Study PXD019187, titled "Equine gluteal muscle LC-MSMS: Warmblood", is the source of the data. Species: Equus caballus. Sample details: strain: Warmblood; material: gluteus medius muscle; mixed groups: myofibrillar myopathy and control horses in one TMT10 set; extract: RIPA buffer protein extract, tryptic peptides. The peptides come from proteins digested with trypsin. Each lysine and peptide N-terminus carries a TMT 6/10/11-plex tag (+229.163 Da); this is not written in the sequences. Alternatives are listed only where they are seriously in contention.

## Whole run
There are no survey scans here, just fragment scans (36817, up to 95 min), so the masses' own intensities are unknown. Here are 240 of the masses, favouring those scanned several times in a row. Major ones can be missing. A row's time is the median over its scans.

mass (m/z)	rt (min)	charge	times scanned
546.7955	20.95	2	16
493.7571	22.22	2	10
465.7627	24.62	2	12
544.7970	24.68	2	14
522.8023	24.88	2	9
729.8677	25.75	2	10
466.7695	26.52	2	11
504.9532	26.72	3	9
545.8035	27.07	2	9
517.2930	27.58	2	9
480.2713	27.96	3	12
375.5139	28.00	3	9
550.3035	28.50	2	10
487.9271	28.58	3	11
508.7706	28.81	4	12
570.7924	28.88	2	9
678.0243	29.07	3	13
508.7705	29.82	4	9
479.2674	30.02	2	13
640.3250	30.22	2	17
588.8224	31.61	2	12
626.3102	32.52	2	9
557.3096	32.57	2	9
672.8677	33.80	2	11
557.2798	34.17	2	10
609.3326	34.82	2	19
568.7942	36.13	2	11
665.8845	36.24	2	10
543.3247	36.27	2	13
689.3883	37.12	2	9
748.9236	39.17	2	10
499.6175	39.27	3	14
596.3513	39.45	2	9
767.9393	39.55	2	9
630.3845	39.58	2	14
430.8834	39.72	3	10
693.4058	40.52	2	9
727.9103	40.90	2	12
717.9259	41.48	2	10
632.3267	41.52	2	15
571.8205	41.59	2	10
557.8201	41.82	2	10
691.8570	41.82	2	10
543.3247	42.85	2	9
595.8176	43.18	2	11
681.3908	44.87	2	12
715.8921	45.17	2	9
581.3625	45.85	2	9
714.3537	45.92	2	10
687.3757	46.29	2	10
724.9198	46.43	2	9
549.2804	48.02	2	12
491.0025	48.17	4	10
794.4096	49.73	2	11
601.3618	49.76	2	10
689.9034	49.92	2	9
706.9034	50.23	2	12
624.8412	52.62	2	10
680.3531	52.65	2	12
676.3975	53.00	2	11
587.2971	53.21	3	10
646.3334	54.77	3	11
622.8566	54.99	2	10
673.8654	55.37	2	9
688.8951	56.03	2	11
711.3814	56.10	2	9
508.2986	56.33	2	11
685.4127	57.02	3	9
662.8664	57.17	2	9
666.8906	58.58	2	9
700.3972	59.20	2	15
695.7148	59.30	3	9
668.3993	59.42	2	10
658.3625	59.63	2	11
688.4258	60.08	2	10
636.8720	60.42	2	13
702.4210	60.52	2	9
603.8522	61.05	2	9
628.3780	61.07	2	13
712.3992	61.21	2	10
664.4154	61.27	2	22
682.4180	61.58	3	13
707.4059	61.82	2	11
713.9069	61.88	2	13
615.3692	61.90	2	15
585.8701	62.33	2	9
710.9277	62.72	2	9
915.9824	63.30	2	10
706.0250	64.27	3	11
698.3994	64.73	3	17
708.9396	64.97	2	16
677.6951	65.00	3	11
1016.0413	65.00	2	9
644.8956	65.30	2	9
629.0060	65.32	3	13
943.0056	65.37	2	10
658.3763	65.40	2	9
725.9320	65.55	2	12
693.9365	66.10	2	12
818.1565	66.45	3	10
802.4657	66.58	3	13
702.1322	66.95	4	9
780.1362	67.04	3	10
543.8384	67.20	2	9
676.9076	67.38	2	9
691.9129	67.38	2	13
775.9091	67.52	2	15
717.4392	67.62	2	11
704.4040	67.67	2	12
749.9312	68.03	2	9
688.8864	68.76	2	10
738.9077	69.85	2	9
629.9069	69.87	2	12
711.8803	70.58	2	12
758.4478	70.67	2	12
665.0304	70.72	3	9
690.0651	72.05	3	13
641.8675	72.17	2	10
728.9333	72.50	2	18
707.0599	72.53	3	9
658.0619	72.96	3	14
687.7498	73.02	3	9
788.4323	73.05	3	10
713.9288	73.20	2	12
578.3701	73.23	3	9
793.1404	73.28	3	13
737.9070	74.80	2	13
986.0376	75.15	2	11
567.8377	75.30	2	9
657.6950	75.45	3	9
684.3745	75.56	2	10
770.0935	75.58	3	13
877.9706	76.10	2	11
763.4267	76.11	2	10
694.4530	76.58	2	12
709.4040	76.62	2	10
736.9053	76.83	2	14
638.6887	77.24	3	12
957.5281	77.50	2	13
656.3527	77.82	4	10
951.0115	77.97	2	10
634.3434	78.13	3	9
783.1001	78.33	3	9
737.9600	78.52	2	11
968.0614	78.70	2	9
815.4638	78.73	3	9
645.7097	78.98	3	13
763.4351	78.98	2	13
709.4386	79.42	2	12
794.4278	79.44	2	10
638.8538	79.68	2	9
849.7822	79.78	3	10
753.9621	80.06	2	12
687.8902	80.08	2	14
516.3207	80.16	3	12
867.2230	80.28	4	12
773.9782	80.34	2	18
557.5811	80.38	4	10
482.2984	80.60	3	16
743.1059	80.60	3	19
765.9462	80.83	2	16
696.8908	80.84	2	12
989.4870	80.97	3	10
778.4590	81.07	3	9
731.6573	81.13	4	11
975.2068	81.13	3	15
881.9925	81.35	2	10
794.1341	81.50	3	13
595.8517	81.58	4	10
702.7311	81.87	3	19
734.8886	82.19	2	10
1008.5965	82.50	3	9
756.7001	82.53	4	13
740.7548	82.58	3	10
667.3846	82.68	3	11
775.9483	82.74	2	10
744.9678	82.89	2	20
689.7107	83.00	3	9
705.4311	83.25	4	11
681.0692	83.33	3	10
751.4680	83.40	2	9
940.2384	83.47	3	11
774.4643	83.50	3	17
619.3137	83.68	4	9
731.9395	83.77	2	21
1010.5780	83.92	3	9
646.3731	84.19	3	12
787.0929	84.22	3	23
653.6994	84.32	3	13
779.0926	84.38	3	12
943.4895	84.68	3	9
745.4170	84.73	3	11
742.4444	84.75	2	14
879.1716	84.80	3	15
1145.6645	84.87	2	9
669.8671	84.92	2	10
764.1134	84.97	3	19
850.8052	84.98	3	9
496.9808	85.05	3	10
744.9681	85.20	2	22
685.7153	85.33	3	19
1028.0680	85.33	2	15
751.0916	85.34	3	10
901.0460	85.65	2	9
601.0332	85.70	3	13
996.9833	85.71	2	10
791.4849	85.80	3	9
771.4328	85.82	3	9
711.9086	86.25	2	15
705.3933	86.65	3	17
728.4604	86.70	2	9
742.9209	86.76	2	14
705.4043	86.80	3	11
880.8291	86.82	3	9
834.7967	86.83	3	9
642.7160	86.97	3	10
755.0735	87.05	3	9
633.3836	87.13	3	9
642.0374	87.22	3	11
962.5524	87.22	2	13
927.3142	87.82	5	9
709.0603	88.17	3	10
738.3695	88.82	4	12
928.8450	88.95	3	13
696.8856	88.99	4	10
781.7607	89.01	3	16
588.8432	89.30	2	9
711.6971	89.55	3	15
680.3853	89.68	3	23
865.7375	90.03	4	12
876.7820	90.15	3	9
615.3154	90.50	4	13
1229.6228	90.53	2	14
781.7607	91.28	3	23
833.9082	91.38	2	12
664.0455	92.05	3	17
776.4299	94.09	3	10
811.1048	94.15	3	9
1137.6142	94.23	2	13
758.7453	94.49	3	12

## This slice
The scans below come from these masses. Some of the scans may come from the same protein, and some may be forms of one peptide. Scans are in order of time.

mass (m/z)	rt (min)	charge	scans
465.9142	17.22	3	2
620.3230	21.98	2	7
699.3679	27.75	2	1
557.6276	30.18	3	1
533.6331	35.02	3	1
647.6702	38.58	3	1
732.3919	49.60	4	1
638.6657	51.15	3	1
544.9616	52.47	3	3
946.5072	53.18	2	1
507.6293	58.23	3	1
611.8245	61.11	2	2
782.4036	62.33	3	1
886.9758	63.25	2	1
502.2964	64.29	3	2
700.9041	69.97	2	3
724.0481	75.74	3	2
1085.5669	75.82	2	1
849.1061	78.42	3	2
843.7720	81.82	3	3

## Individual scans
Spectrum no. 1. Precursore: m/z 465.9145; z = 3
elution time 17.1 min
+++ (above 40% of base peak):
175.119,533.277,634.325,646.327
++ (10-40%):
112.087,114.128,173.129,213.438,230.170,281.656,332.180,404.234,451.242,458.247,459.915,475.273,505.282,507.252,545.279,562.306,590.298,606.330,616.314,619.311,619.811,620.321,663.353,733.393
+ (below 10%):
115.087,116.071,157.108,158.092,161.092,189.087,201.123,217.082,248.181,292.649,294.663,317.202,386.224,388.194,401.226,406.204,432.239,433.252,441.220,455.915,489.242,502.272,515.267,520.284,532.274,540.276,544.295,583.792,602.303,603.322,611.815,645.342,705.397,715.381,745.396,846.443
Match: SSETVTSGSRR (prob. 99%)
Protein: Protein phosphatase 1 regulatory subunit 3A (PPP1R3A, A0A5F5Q4B8)
Assignments:
ion	m/z
y_1	175.12
y_4	475.27
y_5	562.31
y_5++	281.66
y_6	663.35
y_6++	332.18
y_8++	432.24
y_10++	540.28
b_1	317.20
b_2	404.23
b_3	533.28
b_4	634.33
b_5	733.39
y_1-H2O	157.11
y_1-NH3	158.09
y_3-NH3	401.23
y_4-NH3	458.25
y_5-H2O	544.30
y_5-NH3	545.28
y_6-H2O	645.34
y_6-NH3	646.33
y_7-NH3	745.40
y_8-NH3	846.44
b_2-H2O	386.22
b_3-H2O	515.27
b_4-H2O	616.31
b_5-H2O	715.38
a_3	505.28
a_4	606.33
a_5	705.40
parent-H2O+++	459.92
int(TS-CO)	161.09
int(TV-CO)	173.13
int(TS)	189.09
int(TV)	201.12
int(SE)	217.08
int(SGSR)	388.19
R-NH3 immonium	112.09
whole tag	230.17

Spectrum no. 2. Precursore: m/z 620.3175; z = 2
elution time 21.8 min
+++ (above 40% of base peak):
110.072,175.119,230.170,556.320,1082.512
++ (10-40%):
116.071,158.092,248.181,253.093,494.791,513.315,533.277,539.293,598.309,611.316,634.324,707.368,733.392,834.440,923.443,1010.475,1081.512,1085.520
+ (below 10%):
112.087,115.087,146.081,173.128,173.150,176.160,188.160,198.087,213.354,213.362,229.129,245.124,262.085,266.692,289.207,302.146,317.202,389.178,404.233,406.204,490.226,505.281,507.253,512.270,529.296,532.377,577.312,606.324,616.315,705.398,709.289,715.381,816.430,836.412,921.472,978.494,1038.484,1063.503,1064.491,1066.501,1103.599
Compared with scan 1, the neutral mass is about 156.10 Da lighter. Shared peaks include that scan's b_1, b_2, b_3, b_4, b_5 and y_1. Moved by the same mass: that scan's y_5 to 406.20 (y_4 here), y_6 to 507.25 (y_5 here).
Match: SSETVTSGSR (prob. 99%)
Protein: Protein phosphatase 1 regulatory subunit 3A (PPP1R3A, A0A5F5Q4B8)
Assignments:
ion	m/z
y_1	175.12
y_4	406.20
y_5	507.25
y_6	606.32
y_7	707.37
y_8	836.41
y_9	923.44
b_1	317.20
b_2	404.23
b_3	533.28
b_4	634.32
b_5	733.39
b_6	834.44
b_7	921.47
b_8	978.49
y_1-NH3	158.09
y_2-NH3	245.12
y_3-NH3	302.15
y_4-NH3	389.18
y_5-NH3	490.23
b_4-H2O	616.32
b_5-H2O	715.38
b_6-H2O	816.43
a_1	289.21
a_3	505.28
a_5	705.40
parent-H2O++	611.32
R-NH3 immonium	112.09
whole tag	230.17

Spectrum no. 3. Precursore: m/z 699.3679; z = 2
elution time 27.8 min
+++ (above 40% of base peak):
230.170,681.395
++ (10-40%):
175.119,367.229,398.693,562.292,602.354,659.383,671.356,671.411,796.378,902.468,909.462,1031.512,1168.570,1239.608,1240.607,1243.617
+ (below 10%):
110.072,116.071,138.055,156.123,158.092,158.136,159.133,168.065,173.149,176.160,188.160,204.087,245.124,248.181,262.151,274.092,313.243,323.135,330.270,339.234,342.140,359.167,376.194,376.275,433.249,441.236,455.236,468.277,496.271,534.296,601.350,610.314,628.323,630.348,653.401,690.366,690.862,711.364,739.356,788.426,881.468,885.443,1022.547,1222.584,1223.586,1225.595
Match: HENEGLINSR (prob. 99%)
Protein: Protein phosphatase 1 regulatory subunit 3A (PPP1R3A, A0A5F5Q4B8)
Assignments:
ion	m/z
y_1	175.12
y_2	262.15
y_3	376.19
y_6	659.38
y_7	788.43
y_8	902.47
y_9	1031.51
b_1	367.23
b_2	496.27
b_3	610.31
b_4	739.36
b_5	796.38
b_5++	398.69
b_6	909.46
b_6++	455.24
b_7	1022.55
y_1-NH3	158.09
y_2-NH3	245.12
y_3-NH3	359.17
y_8-NH3	885.44
a_1	339.23
a_2	468.28
a_4	711.36
a_6	881.47
parent-H2O++	690.37
parent-NH3++	690.86
H immonium	110.07
whole tag	230.17

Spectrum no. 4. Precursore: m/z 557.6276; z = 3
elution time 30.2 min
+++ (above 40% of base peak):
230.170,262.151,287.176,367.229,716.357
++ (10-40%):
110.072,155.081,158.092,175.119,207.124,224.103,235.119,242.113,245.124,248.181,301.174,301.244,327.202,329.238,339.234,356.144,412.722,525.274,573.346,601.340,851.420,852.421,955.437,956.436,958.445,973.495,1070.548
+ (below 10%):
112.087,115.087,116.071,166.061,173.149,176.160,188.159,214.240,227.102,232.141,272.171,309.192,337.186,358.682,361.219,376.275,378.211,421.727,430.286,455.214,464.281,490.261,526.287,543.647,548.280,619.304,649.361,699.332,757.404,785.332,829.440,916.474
Match: HPHPGSIPEEVSR (prob. 99%)
Protein: Protein phosphatase 1 regulatory subunit 3A (PPP1R3A, A0A5F5Q4B8)
Assignments:
ion	m/z
y_1	175.12
y_2	262.15
y_3	361.22
y_4	490.26
y_5	619.30
y_6	716.36
y_6++	358.68
y_7	829.44
y_8	916.47
y_9	973.50
y_10	1070.55
b_1	367.23
b_2	464.28
b_3	601.34
b_3++	301.17
b_5++	378.21
b_6++	421.73
y_1-NH3	158.09
y_2-NH3	245.12
y_6-NH3	699.33
b_6-H2O++	412.72
a_1	339.23
a_3	573.35
int(PG)	155.08
int(PH-CO)	207.12
int(PGS-H2O)	224.10
int(PE)	227.10
int(PH)	235.12
int(PGS)	242.11
int(PEE)	356.14
int(PEEV)	455.21
H immonium	110.07
R-NH3 immonium	112.09
whole tag	230.17

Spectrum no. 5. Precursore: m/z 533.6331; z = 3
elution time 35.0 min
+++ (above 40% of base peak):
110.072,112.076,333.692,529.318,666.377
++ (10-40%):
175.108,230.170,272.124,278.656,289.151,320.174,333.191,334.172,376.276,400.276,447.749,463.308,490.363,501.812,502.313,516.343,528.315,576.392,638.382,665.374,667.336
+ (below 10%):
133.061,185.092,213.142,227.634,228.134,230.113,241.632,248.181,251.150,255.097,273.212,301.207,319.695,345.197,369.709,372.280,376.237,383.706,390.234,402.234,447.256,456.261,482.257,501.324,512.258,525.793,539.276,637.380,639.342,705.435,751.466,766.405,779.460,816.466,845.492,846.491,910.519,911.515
Match: DHGQVQELSK (prob. 99%)
Protein: Protein phosphatase 1 regulatory subunit 3A (PPP1R3A, A0A5F5Q4B8)
Assignments:
ion	m/z
y_1	376.28
y_2	463.31
y_3	576.39
y_4	705.44
b_1	345.20
b_2	482.26
b_2++	241.63
b_3	539.28
b_4	667.34
b_4++	334.17
b_5	766.41
b_5++	383.71
b_7++	512.26
y_5-NH3	816.47
a_4	639.34
H immonium	110.07
whole tag	230.17

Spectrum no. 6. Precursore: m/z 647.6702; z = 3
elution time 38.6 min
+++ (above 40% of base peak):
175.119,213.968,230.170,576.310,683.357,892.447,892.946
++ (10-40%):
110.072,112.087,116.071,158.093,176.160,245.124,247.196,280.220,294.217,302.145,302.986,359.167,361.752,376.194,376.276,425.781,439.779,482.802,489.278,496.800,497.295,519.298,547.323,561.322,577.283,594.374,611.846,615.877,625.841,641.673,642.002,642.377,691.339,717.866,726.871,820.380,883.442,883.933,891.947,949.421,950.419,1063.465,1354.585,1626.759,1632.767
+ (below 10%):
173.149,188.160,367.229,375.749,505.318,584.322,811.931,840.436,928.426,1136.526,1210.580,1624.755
Match: KYQNEEDSLGGSR (prob. 99%)
Protein: 2-methoxy-6-polyprenyl-1,4-benzoquinol methylase, mitochondrial (COQ5, F7AVJ5)
Assignments:
ion	m/z
y_1	175.12
y_4	376.19
y_5	489.28
y_6	576.31
y_7	691.34
y_8	820.38
y_9	949.42
y_10	1063.47
y_12	1354.59
b_1++	294.22
b_2++	375.75
b_3++	439.78
b_4++	496.80
b_5++	561.32
b_6++	625.84
b_7++	683.36
b_8++	726.87
b_10++	811.93
b_11++	840.44
y_1-NH3	158.09
y_2-NH3	245.12
y_3-NH3	302.15
y_4-NH3	359.17
b_8-H2O++	717.87
parent-H2O+++	641.67
parent-NH3+++	642.00
R-NH3 immonium	112.09
whole tag	230.17
b_4++ isotope	497.30
y_9 isotope	950.42

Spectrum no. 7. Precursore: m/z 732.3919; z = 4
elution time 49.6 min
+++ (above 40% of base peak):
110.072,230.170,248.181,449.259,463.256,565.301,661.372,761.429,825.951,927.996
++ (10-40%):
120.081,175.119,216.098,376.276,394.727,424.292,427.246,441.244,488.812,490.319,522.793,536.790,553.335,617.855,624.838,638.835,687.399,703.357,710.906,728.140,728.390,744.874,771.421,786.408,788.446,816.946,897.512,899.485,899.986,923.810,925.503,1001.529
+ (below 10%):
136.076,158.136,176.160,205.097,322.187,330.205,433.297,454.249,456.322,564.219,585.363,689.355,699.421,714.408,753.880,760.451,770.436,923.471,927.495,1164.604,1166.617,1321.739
Match: RATETHFGFETVSEEEKGGK (prob. 99%)
Protein: 2-methoxy-6-polyprenyl-1,4-benzoquinol methylase, mitochondrial (COQ5, F7AVJ5)
Assignments:
ion	m/z
y_1	376.28
y_2	433.30
y_3	490.32
y_4++	424.29
y_5++	488.81
y_6++	553.34
y_7++	617.86
y_8	1321.74
y_8++	661.37
y_9++	710.91
y_10++	761.43
y_11++	825.95
y_12++	899.49
y_13++	928.00
y_14++	1001.53
b_4	687.40
b_5	788.45
b_5++	394.73
b_6	925.50
b_6++	463.26
b_7++	536.79
b_8++	565.30
b_9++	638.84
b_10++	703.36
b_11++	753.88
y_11-H2O++	816.95
b_5-H2O	770.44
b_5-NH3	771.42
b_6-H2O++	454.25
b_11-H2O++	744.87
a_5	760.45
a_6	897.51
parent-NH3++++	728.14
int(FG)	205.10
H immonium	110.07
F immonium	120.08
whole tag	230.17
parent-NH3++++ isotope	728.39
y_12++ isotope	899.99

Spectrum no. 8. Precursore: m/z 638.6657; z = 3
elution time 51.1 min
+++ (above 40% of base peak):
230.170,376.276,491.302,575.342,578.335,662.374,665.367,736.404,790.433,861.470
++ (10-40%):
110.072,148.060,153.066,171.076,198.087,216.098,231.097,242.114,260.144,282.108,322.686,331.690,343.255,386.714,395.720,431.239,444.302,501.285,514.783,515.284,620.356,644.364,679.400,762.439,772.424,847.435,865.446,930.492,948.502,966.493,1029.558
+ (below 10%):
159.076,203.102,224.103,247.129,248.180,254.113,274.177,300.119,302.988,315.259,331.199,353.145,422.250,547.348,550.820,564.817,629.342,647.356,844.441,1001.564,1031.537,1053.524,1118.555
Match: LTMSQASTEASSDK (prob. 99%)
Protein: Peptidyl arginine deiminase 2 (PADI2, F6ZCA4)
Assignments:
ion	m/z
y_1	376.28
y_2	491.30
y_3	578.34
y_4	665.37
y_5	736.40
y_6	865.45
y_7	966.49
y_8	1053.52
b_1	343.26
b_2	444.30
b_3	575.34
b_4	662.37
b_5	790.43
b_6	861.47
b_7	948.50
y_4-H2O	647.36
y_6-H2O	847.44
b_4-H2O	644.36
b_5-H2O	772.42
b_6-NH3	844.44
b_7-H2O	930.49
b_8-H2O	1031.54
a_1	315.26
a_3	547.35
a_5	762.44
int(AS)	159.08
int(SQ-H2O)	198.09
int(TE-CO)	203.10
int(SQ)	216.10
int(TE)	231.10
whole tag	230.17

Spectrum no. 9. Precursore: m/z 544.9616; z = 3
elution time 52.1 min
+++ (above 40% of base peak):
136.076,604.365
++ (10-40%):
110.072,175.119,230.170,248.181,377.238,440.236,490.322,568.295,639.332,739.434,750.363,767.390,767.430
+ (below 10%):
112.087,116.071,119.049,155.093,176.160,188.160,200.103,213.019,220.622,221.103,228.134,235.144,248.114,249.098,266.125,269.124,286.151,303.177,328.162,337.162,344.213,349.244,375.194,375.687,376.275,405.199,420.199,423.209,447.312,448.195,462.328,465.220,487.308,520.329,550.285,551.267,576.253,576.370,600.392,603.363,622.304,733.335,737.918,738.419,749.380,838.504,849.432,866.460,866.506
Match: FLNYVQAQHQR (prob. 99%)
Protein: 2-methoxy-6-polyprenyl-1,4-benzoquinol methylase, mitochondrial (COQ5, F7AVJ5)
Assignments:
ion	m/z
y_1	175.12
y_2	303.18
y_3	440.24
y_3++	220.62
y_4	568.30
y_5	639.33
y_6	767.39
y_7	866.46
b_1	377.24
b_2	490.32
b_3	604.37
b_4	767.43
b_5	866.51
y_2-NH3	286.15
y_3-NH3	423.21
y_4-H2O	550.29
y_4-NH3	551.27
y_5-NH3	622.30
y_6-NH3	750.36
y_6-NH3++	375.69
y_7-NH3	849.43
a_1	349.24
a_2	462.33
a_3	576.37
a_4	739.43
a_5	838.50
int(QA)	200.10
int(LN)	228.13
int(QH)	266.13
int(QAQ)	328.16
int(AQH)	337.16
int(QAQH)	465.22
H immonium	110.07
R-NH3 immonium	112.09
Y immonium	136.08
whole tag	230.17

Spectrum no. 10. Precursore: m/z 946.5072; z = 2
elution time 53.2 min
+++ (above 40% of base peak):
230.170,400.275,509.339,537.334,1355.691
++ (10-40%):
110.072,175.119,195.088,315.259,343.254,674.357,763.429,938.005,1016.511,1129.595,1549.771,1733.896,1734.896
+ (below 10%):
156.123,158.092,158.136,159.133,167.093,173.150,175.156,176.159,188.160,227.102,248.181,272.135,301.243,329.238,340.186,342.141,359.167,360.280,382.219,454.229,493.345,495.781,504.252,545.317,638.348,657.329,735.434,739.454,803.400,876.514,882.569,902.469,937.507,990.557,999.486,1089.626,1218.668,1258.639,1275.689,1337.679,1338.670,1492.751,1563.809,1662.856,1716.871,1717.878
Match: IGHPELNVEGIGASNR (prob. 99%)
Protein: Protein phosphatase 1 regulatory subunit 3A (PPP1R3A, A0A5F5Q4B8)
Assignments:
ion	m/z
y_1	175.12
y_5	504.25
y_7	674.36
y_8	803.40
y_9	902.47
y_10	1016.51
y_11	1129.60
y_12	1258.64
y_13	1355.69
y_14	1492.75
y_15	1549.77
b_1	343.25
b_2	400.28
b_3	537.33
b_5	763.43
b_6	876.51
b_7	990.56
b_8	1089.63
b_8++	545.32
b_9	1218.67
b_10	1275.69
b_10++	638.35
y_1-NH3	158.09
y_2-NH3	272.14
y_3-NH3	359.17
y_7-NH3	657.33
y_10-NH3	999.49
y_13-H2O	1337.68
y_13-NH3	1338.67
a_1	315.26
a_3	509.34
a_5	735.43
parent-H2O++	937.51
parent-NH3++	938.01
int(GH-CO)	167.09
int(GH)	195.09
int(PE)	227.10
int(PEL)	340.19
int(PELN)	454.23
H immonium	110.07
whole tag	230.17

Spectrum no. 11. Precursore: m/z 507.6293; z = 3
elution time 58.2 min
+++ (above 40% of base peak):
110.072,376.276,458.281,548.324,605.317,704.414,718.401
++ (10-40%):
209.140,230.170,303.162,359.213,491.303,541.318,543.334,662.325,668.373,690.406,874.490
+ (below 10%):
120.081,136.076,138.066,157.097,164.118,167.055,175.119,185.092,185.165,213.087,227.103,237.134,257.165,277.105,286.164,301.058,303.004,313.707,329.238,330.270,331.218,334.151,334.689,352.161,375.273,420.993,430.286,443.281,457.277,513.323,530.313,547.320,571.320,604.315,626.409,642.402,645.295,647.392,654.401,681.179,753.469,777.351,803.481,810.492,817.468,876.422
Match: EVM[+15.9949]IVGVGDK (prob. 99%)
Protein: ATP synthase subunit gamma (ATP5F1C, A0A3Q2HP00)
Assignments:
ion	m/z
y_1	376.28
y_2	491.30
y_3	548.32
y_4	647.39
y_5	704.41
y_6	803.48
b_1	359.21
b_2	458.28
b_3	605.32
b_4	718.40
b_5	817.47
b_6	874.49
y_3-H2O	530.31
b_3-CH4SO	541.32
b_4-CH4SO	654.40
b_5-CH4SO	753.47
b_6-CH4SO	810.49
a_1	331.22
a_2	430.29
a_4	690.41
int(VG)	157.10
whole tag	230.17
Further peaks fit a co-eluting peptide: VVDVPDPPEAVR (3+, m/z 507.95): y_1 175.12, b_3 543.33, y_5 571.32, b_4 642.40, y_6 668.37

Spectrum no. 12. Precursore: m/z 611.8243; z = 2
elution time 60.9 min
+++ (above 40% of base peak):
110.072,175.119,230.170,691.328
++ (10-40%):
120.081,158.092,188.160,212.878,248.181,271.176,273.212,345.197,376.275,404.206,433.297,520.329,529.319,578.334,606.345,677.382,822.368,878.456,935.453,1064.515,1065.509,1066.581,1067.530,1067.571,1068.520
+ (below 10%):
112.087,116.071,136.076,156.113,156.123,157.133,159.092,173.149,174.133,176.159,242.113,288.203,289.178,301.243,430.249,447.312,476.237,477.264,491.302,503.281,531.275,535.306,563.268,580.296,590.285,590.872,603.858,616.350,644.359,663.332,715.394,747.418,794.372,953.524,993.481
Match: DMSQMILR (prob. 99%)
Protein: Peptidyl arginine deiminase 2 (PADI2, F6ZCA4)
Assignments:
ion	m/z
y_1	175.12
y_2	288.20
y_6	747.42
y_7	878.46
b_1	345.20
b_2	476.24
b_3	563.27
b_4	691.33
b_5	822.37
b_6	935.45
y_1-NH3	158.09
y_2-NH3	271.18
a_4	663.33
a_5	794.37
R-NH3 immonium	112.09
whole tag	230.17

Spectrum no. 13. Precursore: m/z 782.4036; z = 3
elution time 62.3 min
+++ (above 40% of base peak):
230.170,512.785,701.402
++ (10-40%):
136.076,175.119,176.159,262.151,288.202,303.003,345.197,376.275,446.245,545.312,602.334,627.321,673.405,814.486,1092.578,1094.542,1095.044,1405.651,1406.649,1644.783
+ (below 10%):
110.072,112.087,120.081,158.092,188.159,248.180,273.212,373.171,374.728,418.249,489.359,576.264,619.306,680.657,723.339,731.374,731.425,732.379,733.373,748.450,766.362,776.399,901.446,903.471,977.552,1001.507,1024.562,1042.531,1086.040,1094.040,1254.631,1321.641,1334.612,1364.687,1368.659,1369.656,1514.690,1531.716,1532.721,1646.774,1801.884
Match: DTVGVIYDNDFEKESR (prob. 99%)
Protein: Protein phosphatase 1 regulatory subunit 3A (PPP1R3A, A0A5F5Q4B8)
Assignments:
ion	m/z
y_1	175.12
y_2	262.15
y_4	748.45
y_4++	374.73
y_6	1024.56
y_6++	512.79
y_8++	627.32
y_9	1368.66
y_10	1531.72
y_10++	766.36
b_1	345.20
b_2	446.25
b_3	545.31
b_4	602.33
b_5	701.40
b_6	814.49
b_7	977.55
b_8	1092.58
b_10	1321.64
b_14++	1042.53
b_15++	1086.04
y_1-NH3	158.09
y_4-NH3	731.43
y_10-NH3	1514.69
a_2	418.25
a_5	673.41
parent-H2O+++	776.40
R-NH3 immonium	112.09
F immonium	120.08
Y immonium	136.08
whole tag	230.17
y_9 isotope	1369.66
y_10 isotope	1532.72

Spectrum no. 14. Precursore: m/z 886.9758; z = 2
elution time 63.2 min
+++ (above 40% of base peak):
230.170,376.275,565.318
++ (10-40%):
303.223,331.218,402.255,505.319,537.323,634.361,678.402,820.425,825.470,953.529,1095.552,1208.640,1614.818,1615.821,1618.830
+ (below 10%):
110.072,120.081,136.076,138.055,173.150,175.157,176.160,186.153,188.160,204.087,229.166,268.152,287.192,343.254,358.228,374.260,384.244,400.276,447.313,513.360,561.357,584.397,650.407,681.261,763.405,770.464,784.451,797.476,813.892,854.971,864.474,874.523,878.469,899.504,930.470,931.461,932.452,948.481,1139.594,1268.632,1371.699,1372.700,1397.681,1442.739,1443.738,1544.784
Match: TAYLFQGEEEK (prob. 99%)
Protein: Protein phosphatase 1 regulatory subunit 3A (PPP1R3A, A0A5F5Q4B8)
Assignments:
ion	m/z
y_1	376.28
y_2	505.32
y_3	634.36
y_4	763.41
y_5	820.43
y_6	948.48
y_7	1095.55
y_8	1208.64
y_9	1371.70
y_10	1442.74
b_1	331.22
b_2	402.26
b_3	565.32
b_4	678.40
b_5	825.47
b_6	953.53
b_8	1139.59
b_9	1268.63
b_10	1397.68
y_6-H2O	930.47
y_6-NH3	931.46
b_2-H2O	384.24
a_1	303.22
a_2	374.26
a_3	537.32
a_4	650.41
a_5	797.48
parent-NH3++	878.47
F immonium	120.08
Y immonium	136.08
whole tag	230.17
y_6-NH3 isotope	932.45
y_10 isotope	1443.74

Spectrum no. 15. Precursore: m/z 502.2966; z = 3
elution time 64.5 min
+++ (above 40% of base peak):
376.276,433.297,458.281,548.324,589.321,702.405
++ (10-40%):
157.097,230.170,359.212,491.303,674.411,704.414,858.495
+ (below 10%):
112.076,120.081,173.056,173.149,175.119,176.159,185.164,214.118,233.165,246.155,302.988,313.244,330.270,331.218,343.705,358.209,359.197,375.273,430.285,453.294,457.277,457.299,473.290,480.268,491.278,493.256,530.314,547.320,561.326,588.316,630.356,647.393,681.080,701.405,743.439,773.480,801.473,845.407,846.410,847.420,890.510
Compared with scan 11, this peptide measures about 16.00 Da lighter. The peaks in common include scan 11's b_1, b_2, y_1, y_2, y_3, y_4 and y_5. Moved by the same mass: that scan's b_3 to 589.32, b_4 to 702.41, b_5 to 801.47, b_6 to 858.50.
Match: EVMIVGVGDK (prob. 99%)
Protein: ATP synthase subunit gamma (ATP5F1C, A0A3Q2HP00)
Assignments:
ion	m/z
y_1	376.28
y_2	491.30
y_2++	246.16
y_3	548.32
y_4	647.39
y_5	704.41
b_1	359.21
b_2	458.28
b_3	589.32
b_4	702.41
b_5	801.47
b_6	858.50
y_2-H2O	473.29
y_3-H2O	530.31
y_5-H2O++	343.71
a_1	331.22
a_2	430.29
a_3	561.33
a_4	674.41
a_5	773.48
int(VG)	157.10
int(GD)	173.06
int(GVG)	214.12
whole tag	230.17

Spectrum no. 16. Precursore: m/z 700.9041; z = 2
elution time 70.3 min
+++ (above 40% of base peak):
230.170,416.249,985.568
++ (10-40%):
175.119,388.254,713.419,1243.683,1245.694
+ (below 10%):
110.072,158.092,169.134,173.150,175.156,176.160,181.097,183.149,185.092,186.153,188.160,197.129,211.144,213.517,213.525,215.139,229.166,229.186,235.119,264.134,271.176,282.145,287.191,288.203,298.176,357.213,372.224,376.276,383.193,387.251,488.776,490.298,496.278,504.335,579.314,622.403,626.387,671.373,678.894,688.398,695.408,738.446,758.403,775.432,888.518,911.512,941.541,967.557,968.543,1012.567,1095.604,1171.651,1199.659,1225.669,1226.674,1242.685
Match: WPLSPTTTLR (prob. 99%)
Protein: Peptidyl arginine deiminase 2 (PADI2, F6ZCA4)
Assignments:
ion	m/z
y_1	175.12
y_2	288.20
y_4	490.30
y_6	688.40
y_7	775.43
y_8	888.52
y_9	985.57
b_1	416.25
b_3	626.39
b_4	713.42
b_6	911.51
b_7	1012.57
y_1-NH3	158.09
y_2-NH3	271.18
y_3-NH3	372.22
y_6-NH3	671.37
y_7-NH3	758.40
y_9-H2O	967.56
y_9-NH3	968.54
b_4-H2O	695.41
b_8-H2O	1095.60
a_1	388.25
int(PL-CO)	183.15
int(SP)	185.09
int(TL-H2O)	197.13
int(PL)	211.14
int(TL)	215.14
int(PLS)	298.18
int(PLSPT)	496.28
whole tag	230.17

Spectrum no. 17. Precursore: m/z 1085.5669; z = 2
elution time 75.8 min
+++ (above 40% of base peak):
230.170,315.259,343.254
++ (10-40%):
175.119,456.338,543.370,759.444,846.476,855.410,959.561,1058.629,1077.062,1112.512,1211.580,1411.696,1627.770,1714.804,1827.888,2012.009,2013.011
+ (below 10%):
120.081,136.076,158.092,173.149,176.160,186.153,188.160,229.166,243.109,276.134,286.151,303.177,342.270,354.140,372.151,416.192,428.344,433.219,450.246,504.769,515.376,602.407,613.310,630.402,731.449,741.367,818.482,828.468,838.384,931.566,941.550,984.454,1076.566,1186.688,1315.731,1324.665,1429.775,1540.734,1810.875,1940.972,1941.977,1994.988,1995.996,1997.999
Match: ILSSESLVQENQYFQR (prob. 99%)
Protein: Peptidyl arginine deiminase 2 (PADI2, F6ZCA4)
Assignments:
ion	m/z
y_1	175.12
y_2	303.18
y_3	450.25
y_4	613.31
y_5	741.37
y_6	855.41
y_7	984.45
y_8	1112.51
y_9	1211.58
y_10	1324.67
y_11	1411.70
y_12	1540.73
y_13	1627.77
y_14	1714.80
y_15	1827.89
b_1	343.25
b_2	456.34
b_3	543.37
b_4	630.40
b_5	759.44
b_6	846.48
b_7	959.56
b_8	1058.63
b_9	1186.69
b_10	1315.73
b_11	1429.78
y_1-NH3	158.09
y_2-NH3	286.15
y_3-NH3	433.22
y_6-NH3	838.38
y_15-NH3	1810.88
b_6-H2O	828.47
b_7-H2O	941.55
a_1	315.26
a_2	428.34
a_3	515.38
a_4	602.41
a_5	731.45
a_6	818.48
a_7	931.57
parent-H2O++	1076.57
parent-NH3++	1077.06
int(NQ)	243.11
int(FQ)	276.13
int(QEN-H2O)	354.14
int(QEN)	372.15
F immonium	120.08
Y immonium	136.08
whole tag	230.17

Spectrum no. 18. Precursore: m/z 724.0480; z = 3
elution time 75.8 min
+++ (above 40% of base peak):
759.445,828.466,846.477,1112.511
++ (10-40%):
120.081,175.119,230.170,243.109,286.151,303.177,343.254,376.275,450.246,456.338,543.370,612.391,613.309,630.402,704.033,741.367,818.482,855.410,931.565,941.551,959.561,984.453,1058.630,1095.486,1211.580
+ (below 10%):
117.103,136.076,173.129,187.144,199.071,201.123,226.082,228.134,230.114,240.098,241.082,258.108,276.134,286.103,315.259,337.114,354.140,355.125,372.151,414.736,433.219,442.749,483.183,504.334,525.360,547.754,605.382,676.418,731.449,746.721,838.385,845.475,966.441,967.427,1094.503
Same neutral mass as scan 17, in a different charge state and at about the same time. Recurring here: scan 17's y_2, y_3, y_4, y_5, y_6, y_7, y_8 and y_9.
Match: ILSSESLVQENQYFQR (prob. 99%)
Protein: Peptidyl arginine deiminase 2 (PADI2, F6ZCA4)
Assignments:
ion	m/z
y_1	175.12
y_2	303.18
y_3	450.25
y_4	613.31
y_5	741.37
y_6	855.41
y_7	984.45
y_8	1112.51
y_9	1211.58
b_1	343.25
b_2	456.34
b_3	543.37
b_4	630.40
b_5	759.45
b_6	846.48
b_7	959.56
b_8	1058.63
y_2-NH3	286.15
y_3-NH3	433.22
y_6-NH3	838.39
y_7-H2O	966.44
y_7-NH3	967.43
y_8-H2O	1094.50
y_8-NH3	1095.49
y_8-H2O++	547.75
b_3-H2O	525.36
b_4-H2O	612.39
b_6-H2O	828.47
b_7-H2O	941.55
a_1	315.26
a_5	731.45
a_6	818.48
a_7	931.57
int(LS-CO)	173.13
int(LS)	201.12
int(VQ)	228.13
int(QE-CO)	230.11
int(QE-H2O)	240.10
int(NQ)	243.11
int(QE)	258.11
int(FQ)	276.13
int(QEN-H2O)	354.14
int(QEN)	372.15
F immonium	120.08
Y immonium	136.08
whole tag	230.17

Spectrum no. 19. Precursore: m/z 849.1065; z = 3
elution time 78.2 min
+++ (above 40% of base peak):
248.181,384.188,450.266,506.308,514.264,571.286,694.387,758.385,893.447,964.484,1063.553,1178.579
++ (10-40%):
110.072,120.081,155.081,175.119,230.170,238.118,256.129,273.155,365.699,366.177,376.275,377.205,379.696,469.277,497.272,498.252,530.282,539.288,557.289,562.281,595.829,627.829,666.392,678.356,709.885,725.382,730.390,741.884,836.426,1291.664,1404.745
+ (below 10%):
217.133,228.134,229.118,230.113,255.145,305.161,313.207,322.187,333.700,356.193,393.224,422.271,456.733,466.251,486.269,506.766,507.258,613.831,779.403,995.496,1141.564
Match: M[+15.9949]HPFPGTQLLDVAGGTGDIAFR (prob. 99%)
Protein: 2-methoxy-6-polyprenyl-1,4-benzoquinol methylase, mitochondrial (COQ5, F7AVJ5)
Assignments:
ion	m/z
y_1	175.12
y_2	322.19
y_3	393.22
y_4	506.31
y_6	678.36
y_7	779.40
y_8	836.43
y_9	893.45
y_10	964.48
y_11	1063.55
y_12	1178.58
y_13	1291.66
y_14	1404.75
b_1	377.21
b_2	514.26
b_4	758.39
b_4++	379.70
b_6++	456.73
b_7++	507.26
b_8	1141.56
b_8++	571.29
b_9++	627.83
b_11++	741.88
y_2-NH3	305.16
b_2-CH4SO	450.27
b_4-CH4SO	694.39
b_7-H2O	995.50
b_7-H2O++	498.25
b_8-H2O++	562.28
a_2	486.27
a_4	730.39
int(PG)	155.08
int(VAG)	228.13
int(LD)	229.12
int(TQ)	230.11
int(PGT-H2O)	238.12
int(PGT)	256.13
int(PGTQ)	384.19
int(PGTQL)	497.27
H immonium	110.07
F immonium	120.08
whole tag	230.17

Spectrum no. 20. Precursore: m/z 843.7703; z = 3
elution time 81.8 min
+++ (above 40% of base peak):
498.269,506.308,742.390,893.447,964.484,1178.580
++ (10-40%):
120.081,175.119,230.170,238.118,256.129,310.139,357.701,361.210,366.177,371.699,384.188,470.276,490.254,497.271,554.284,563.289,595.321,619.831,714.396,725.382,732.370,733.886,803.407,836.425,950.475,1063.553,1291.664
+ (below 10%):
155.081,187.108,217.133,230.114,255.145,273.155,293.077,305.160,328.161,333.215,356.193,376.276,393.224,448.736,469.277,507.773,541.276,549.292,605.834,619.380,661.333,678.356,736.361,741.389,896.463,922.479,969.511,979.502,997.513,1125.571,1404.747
Relative to scan 19, this peptide measures about 16.01 Da lighter. Shared peaks include that scan's y_6, y_8, y_9, y_10, y_11, y_12, y_13 and y_14. Shifted by that mass, divided by the ion's charge: scan 19's b_4 to 742.39, b_4++ to 371.70, b_6++ to 448.74, b_8 to 1125.57, b_8++ to 563.29.
Match: MHPFPGTQLLDVAGGTGDIAFR (prob. 99%)
Protein: 2-methoxy-6-polyprenyl-1,4-benzoquinol methylase, mitochondrial (COQ5, F7AVJ5)
Assignments:
ion	m/z
y_1	175.12
y_3	393.22
y_4	506.31
y_6	678.36
y_8	836.43
y_9	893.45
y_10	964.48
y_11	1063.55
y_12	1178.58
y_13	1291.66
y_14	1404.75
b_1	361.21
b_2	498.27
b_3	595.32
b_4	742.39
b_4++	371.70
b_6	896.46
b_6++	448.74
b_7	997.51
b_8	1125.57
b_8++	563.29
b_9++	619.83
b_11++	733.89
y_2-NH3	305.16
y_6-NH3	661.33
b_7-H2O	979.50
b_7-H2O++	490.25
b_8-H2O++	554.28
a_1	333.22
a_2	470.28
a_4	714.40
a_7	969.51
int(PG)	155.08
int(TQ)	230.11
int(PGT-H2O)	238.12
int(PGT)	256.13
int(PGTQ)	384.19
int(PGTQL)	497.27
F immonium	120.08
whole tag	230.17

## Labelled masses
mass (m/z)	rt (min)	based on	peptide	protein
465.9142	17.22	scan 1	SSETVTSGSRR	PPP1R3A
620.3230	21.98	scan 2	SSETVTSGSR	PPP1R3A
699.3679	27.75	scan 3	HENEGLINSR	PPP1R3A
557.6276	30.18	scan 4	HPHPGSIPEEVSR	PPP1R3A
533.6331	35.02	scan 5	DHGQVQELSK	PPP1R3A
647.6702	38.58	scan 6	KYQNEEDSLGGSR	COQ5
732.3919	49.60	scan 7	RATETHFGFETVSEEEKGGK	COQ5
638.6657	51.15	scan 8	LTMSQASTEASSDK	PADI2
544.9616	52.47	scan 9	FLNYVQAQHQR	COQ5
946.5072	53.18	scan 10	IGHPELNVEGIGASNR	PPP1R3A
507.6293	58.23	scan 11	EVM[+15.9949]IVGVGDK	ATP5F1C
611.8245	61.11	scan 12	DMSQMILR	PADI2
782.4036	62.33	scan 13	DTVGVIYDNDFEKESR	PPP1R3A
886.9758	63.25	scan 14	TAYLFQGEEEK	PPP1R3A
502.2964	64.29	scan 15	EVMIVGVGDK	ATP5F1C
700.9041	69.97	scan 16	WPLSPTTTLR	PADI2
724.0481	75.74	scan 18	ILSSESLVQENQYFQR	PADI2
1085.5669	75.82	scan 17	ILSSESLVQENQYFQR	PADI2
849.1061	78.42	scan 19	M[+15.9949]HPFPGTQLLDVAGGTGDIAFR	COQ5
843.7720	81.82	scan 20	MHPFPGTQLLDVAGGTGDIAFR	COQ5

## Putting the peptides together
- Scans 1, 2, 3, 4, 5, 10, 13 and 14: 8 peptides of Protein phosphatase 1 regulatory subunit 3A (PPP1R3A, A0A5F5Q4B8). These scans cover residues 574-589, 657-667, 822-837, 912-921, 997-1020 and 1057-1066 of its 1152 residues.
- Scans 6, 7, 9, 19 and 20: 4 peptides of 2-methoxy-6-polyprenyl-1,4-benzoquinol methylase, mitochondrial (COQ5, F7AVJ5). These scans cover residues 74-93, 128-160 and 180-192 of its 353 residues.
- Scans 8, 12, 16, 17 and 18: 4 peptides of Peptidyl arginine deiminase 2 (PADI2, F6ZCA4). These scans cover residues 69-92, 180-187 and 531-546 of its 612 residues.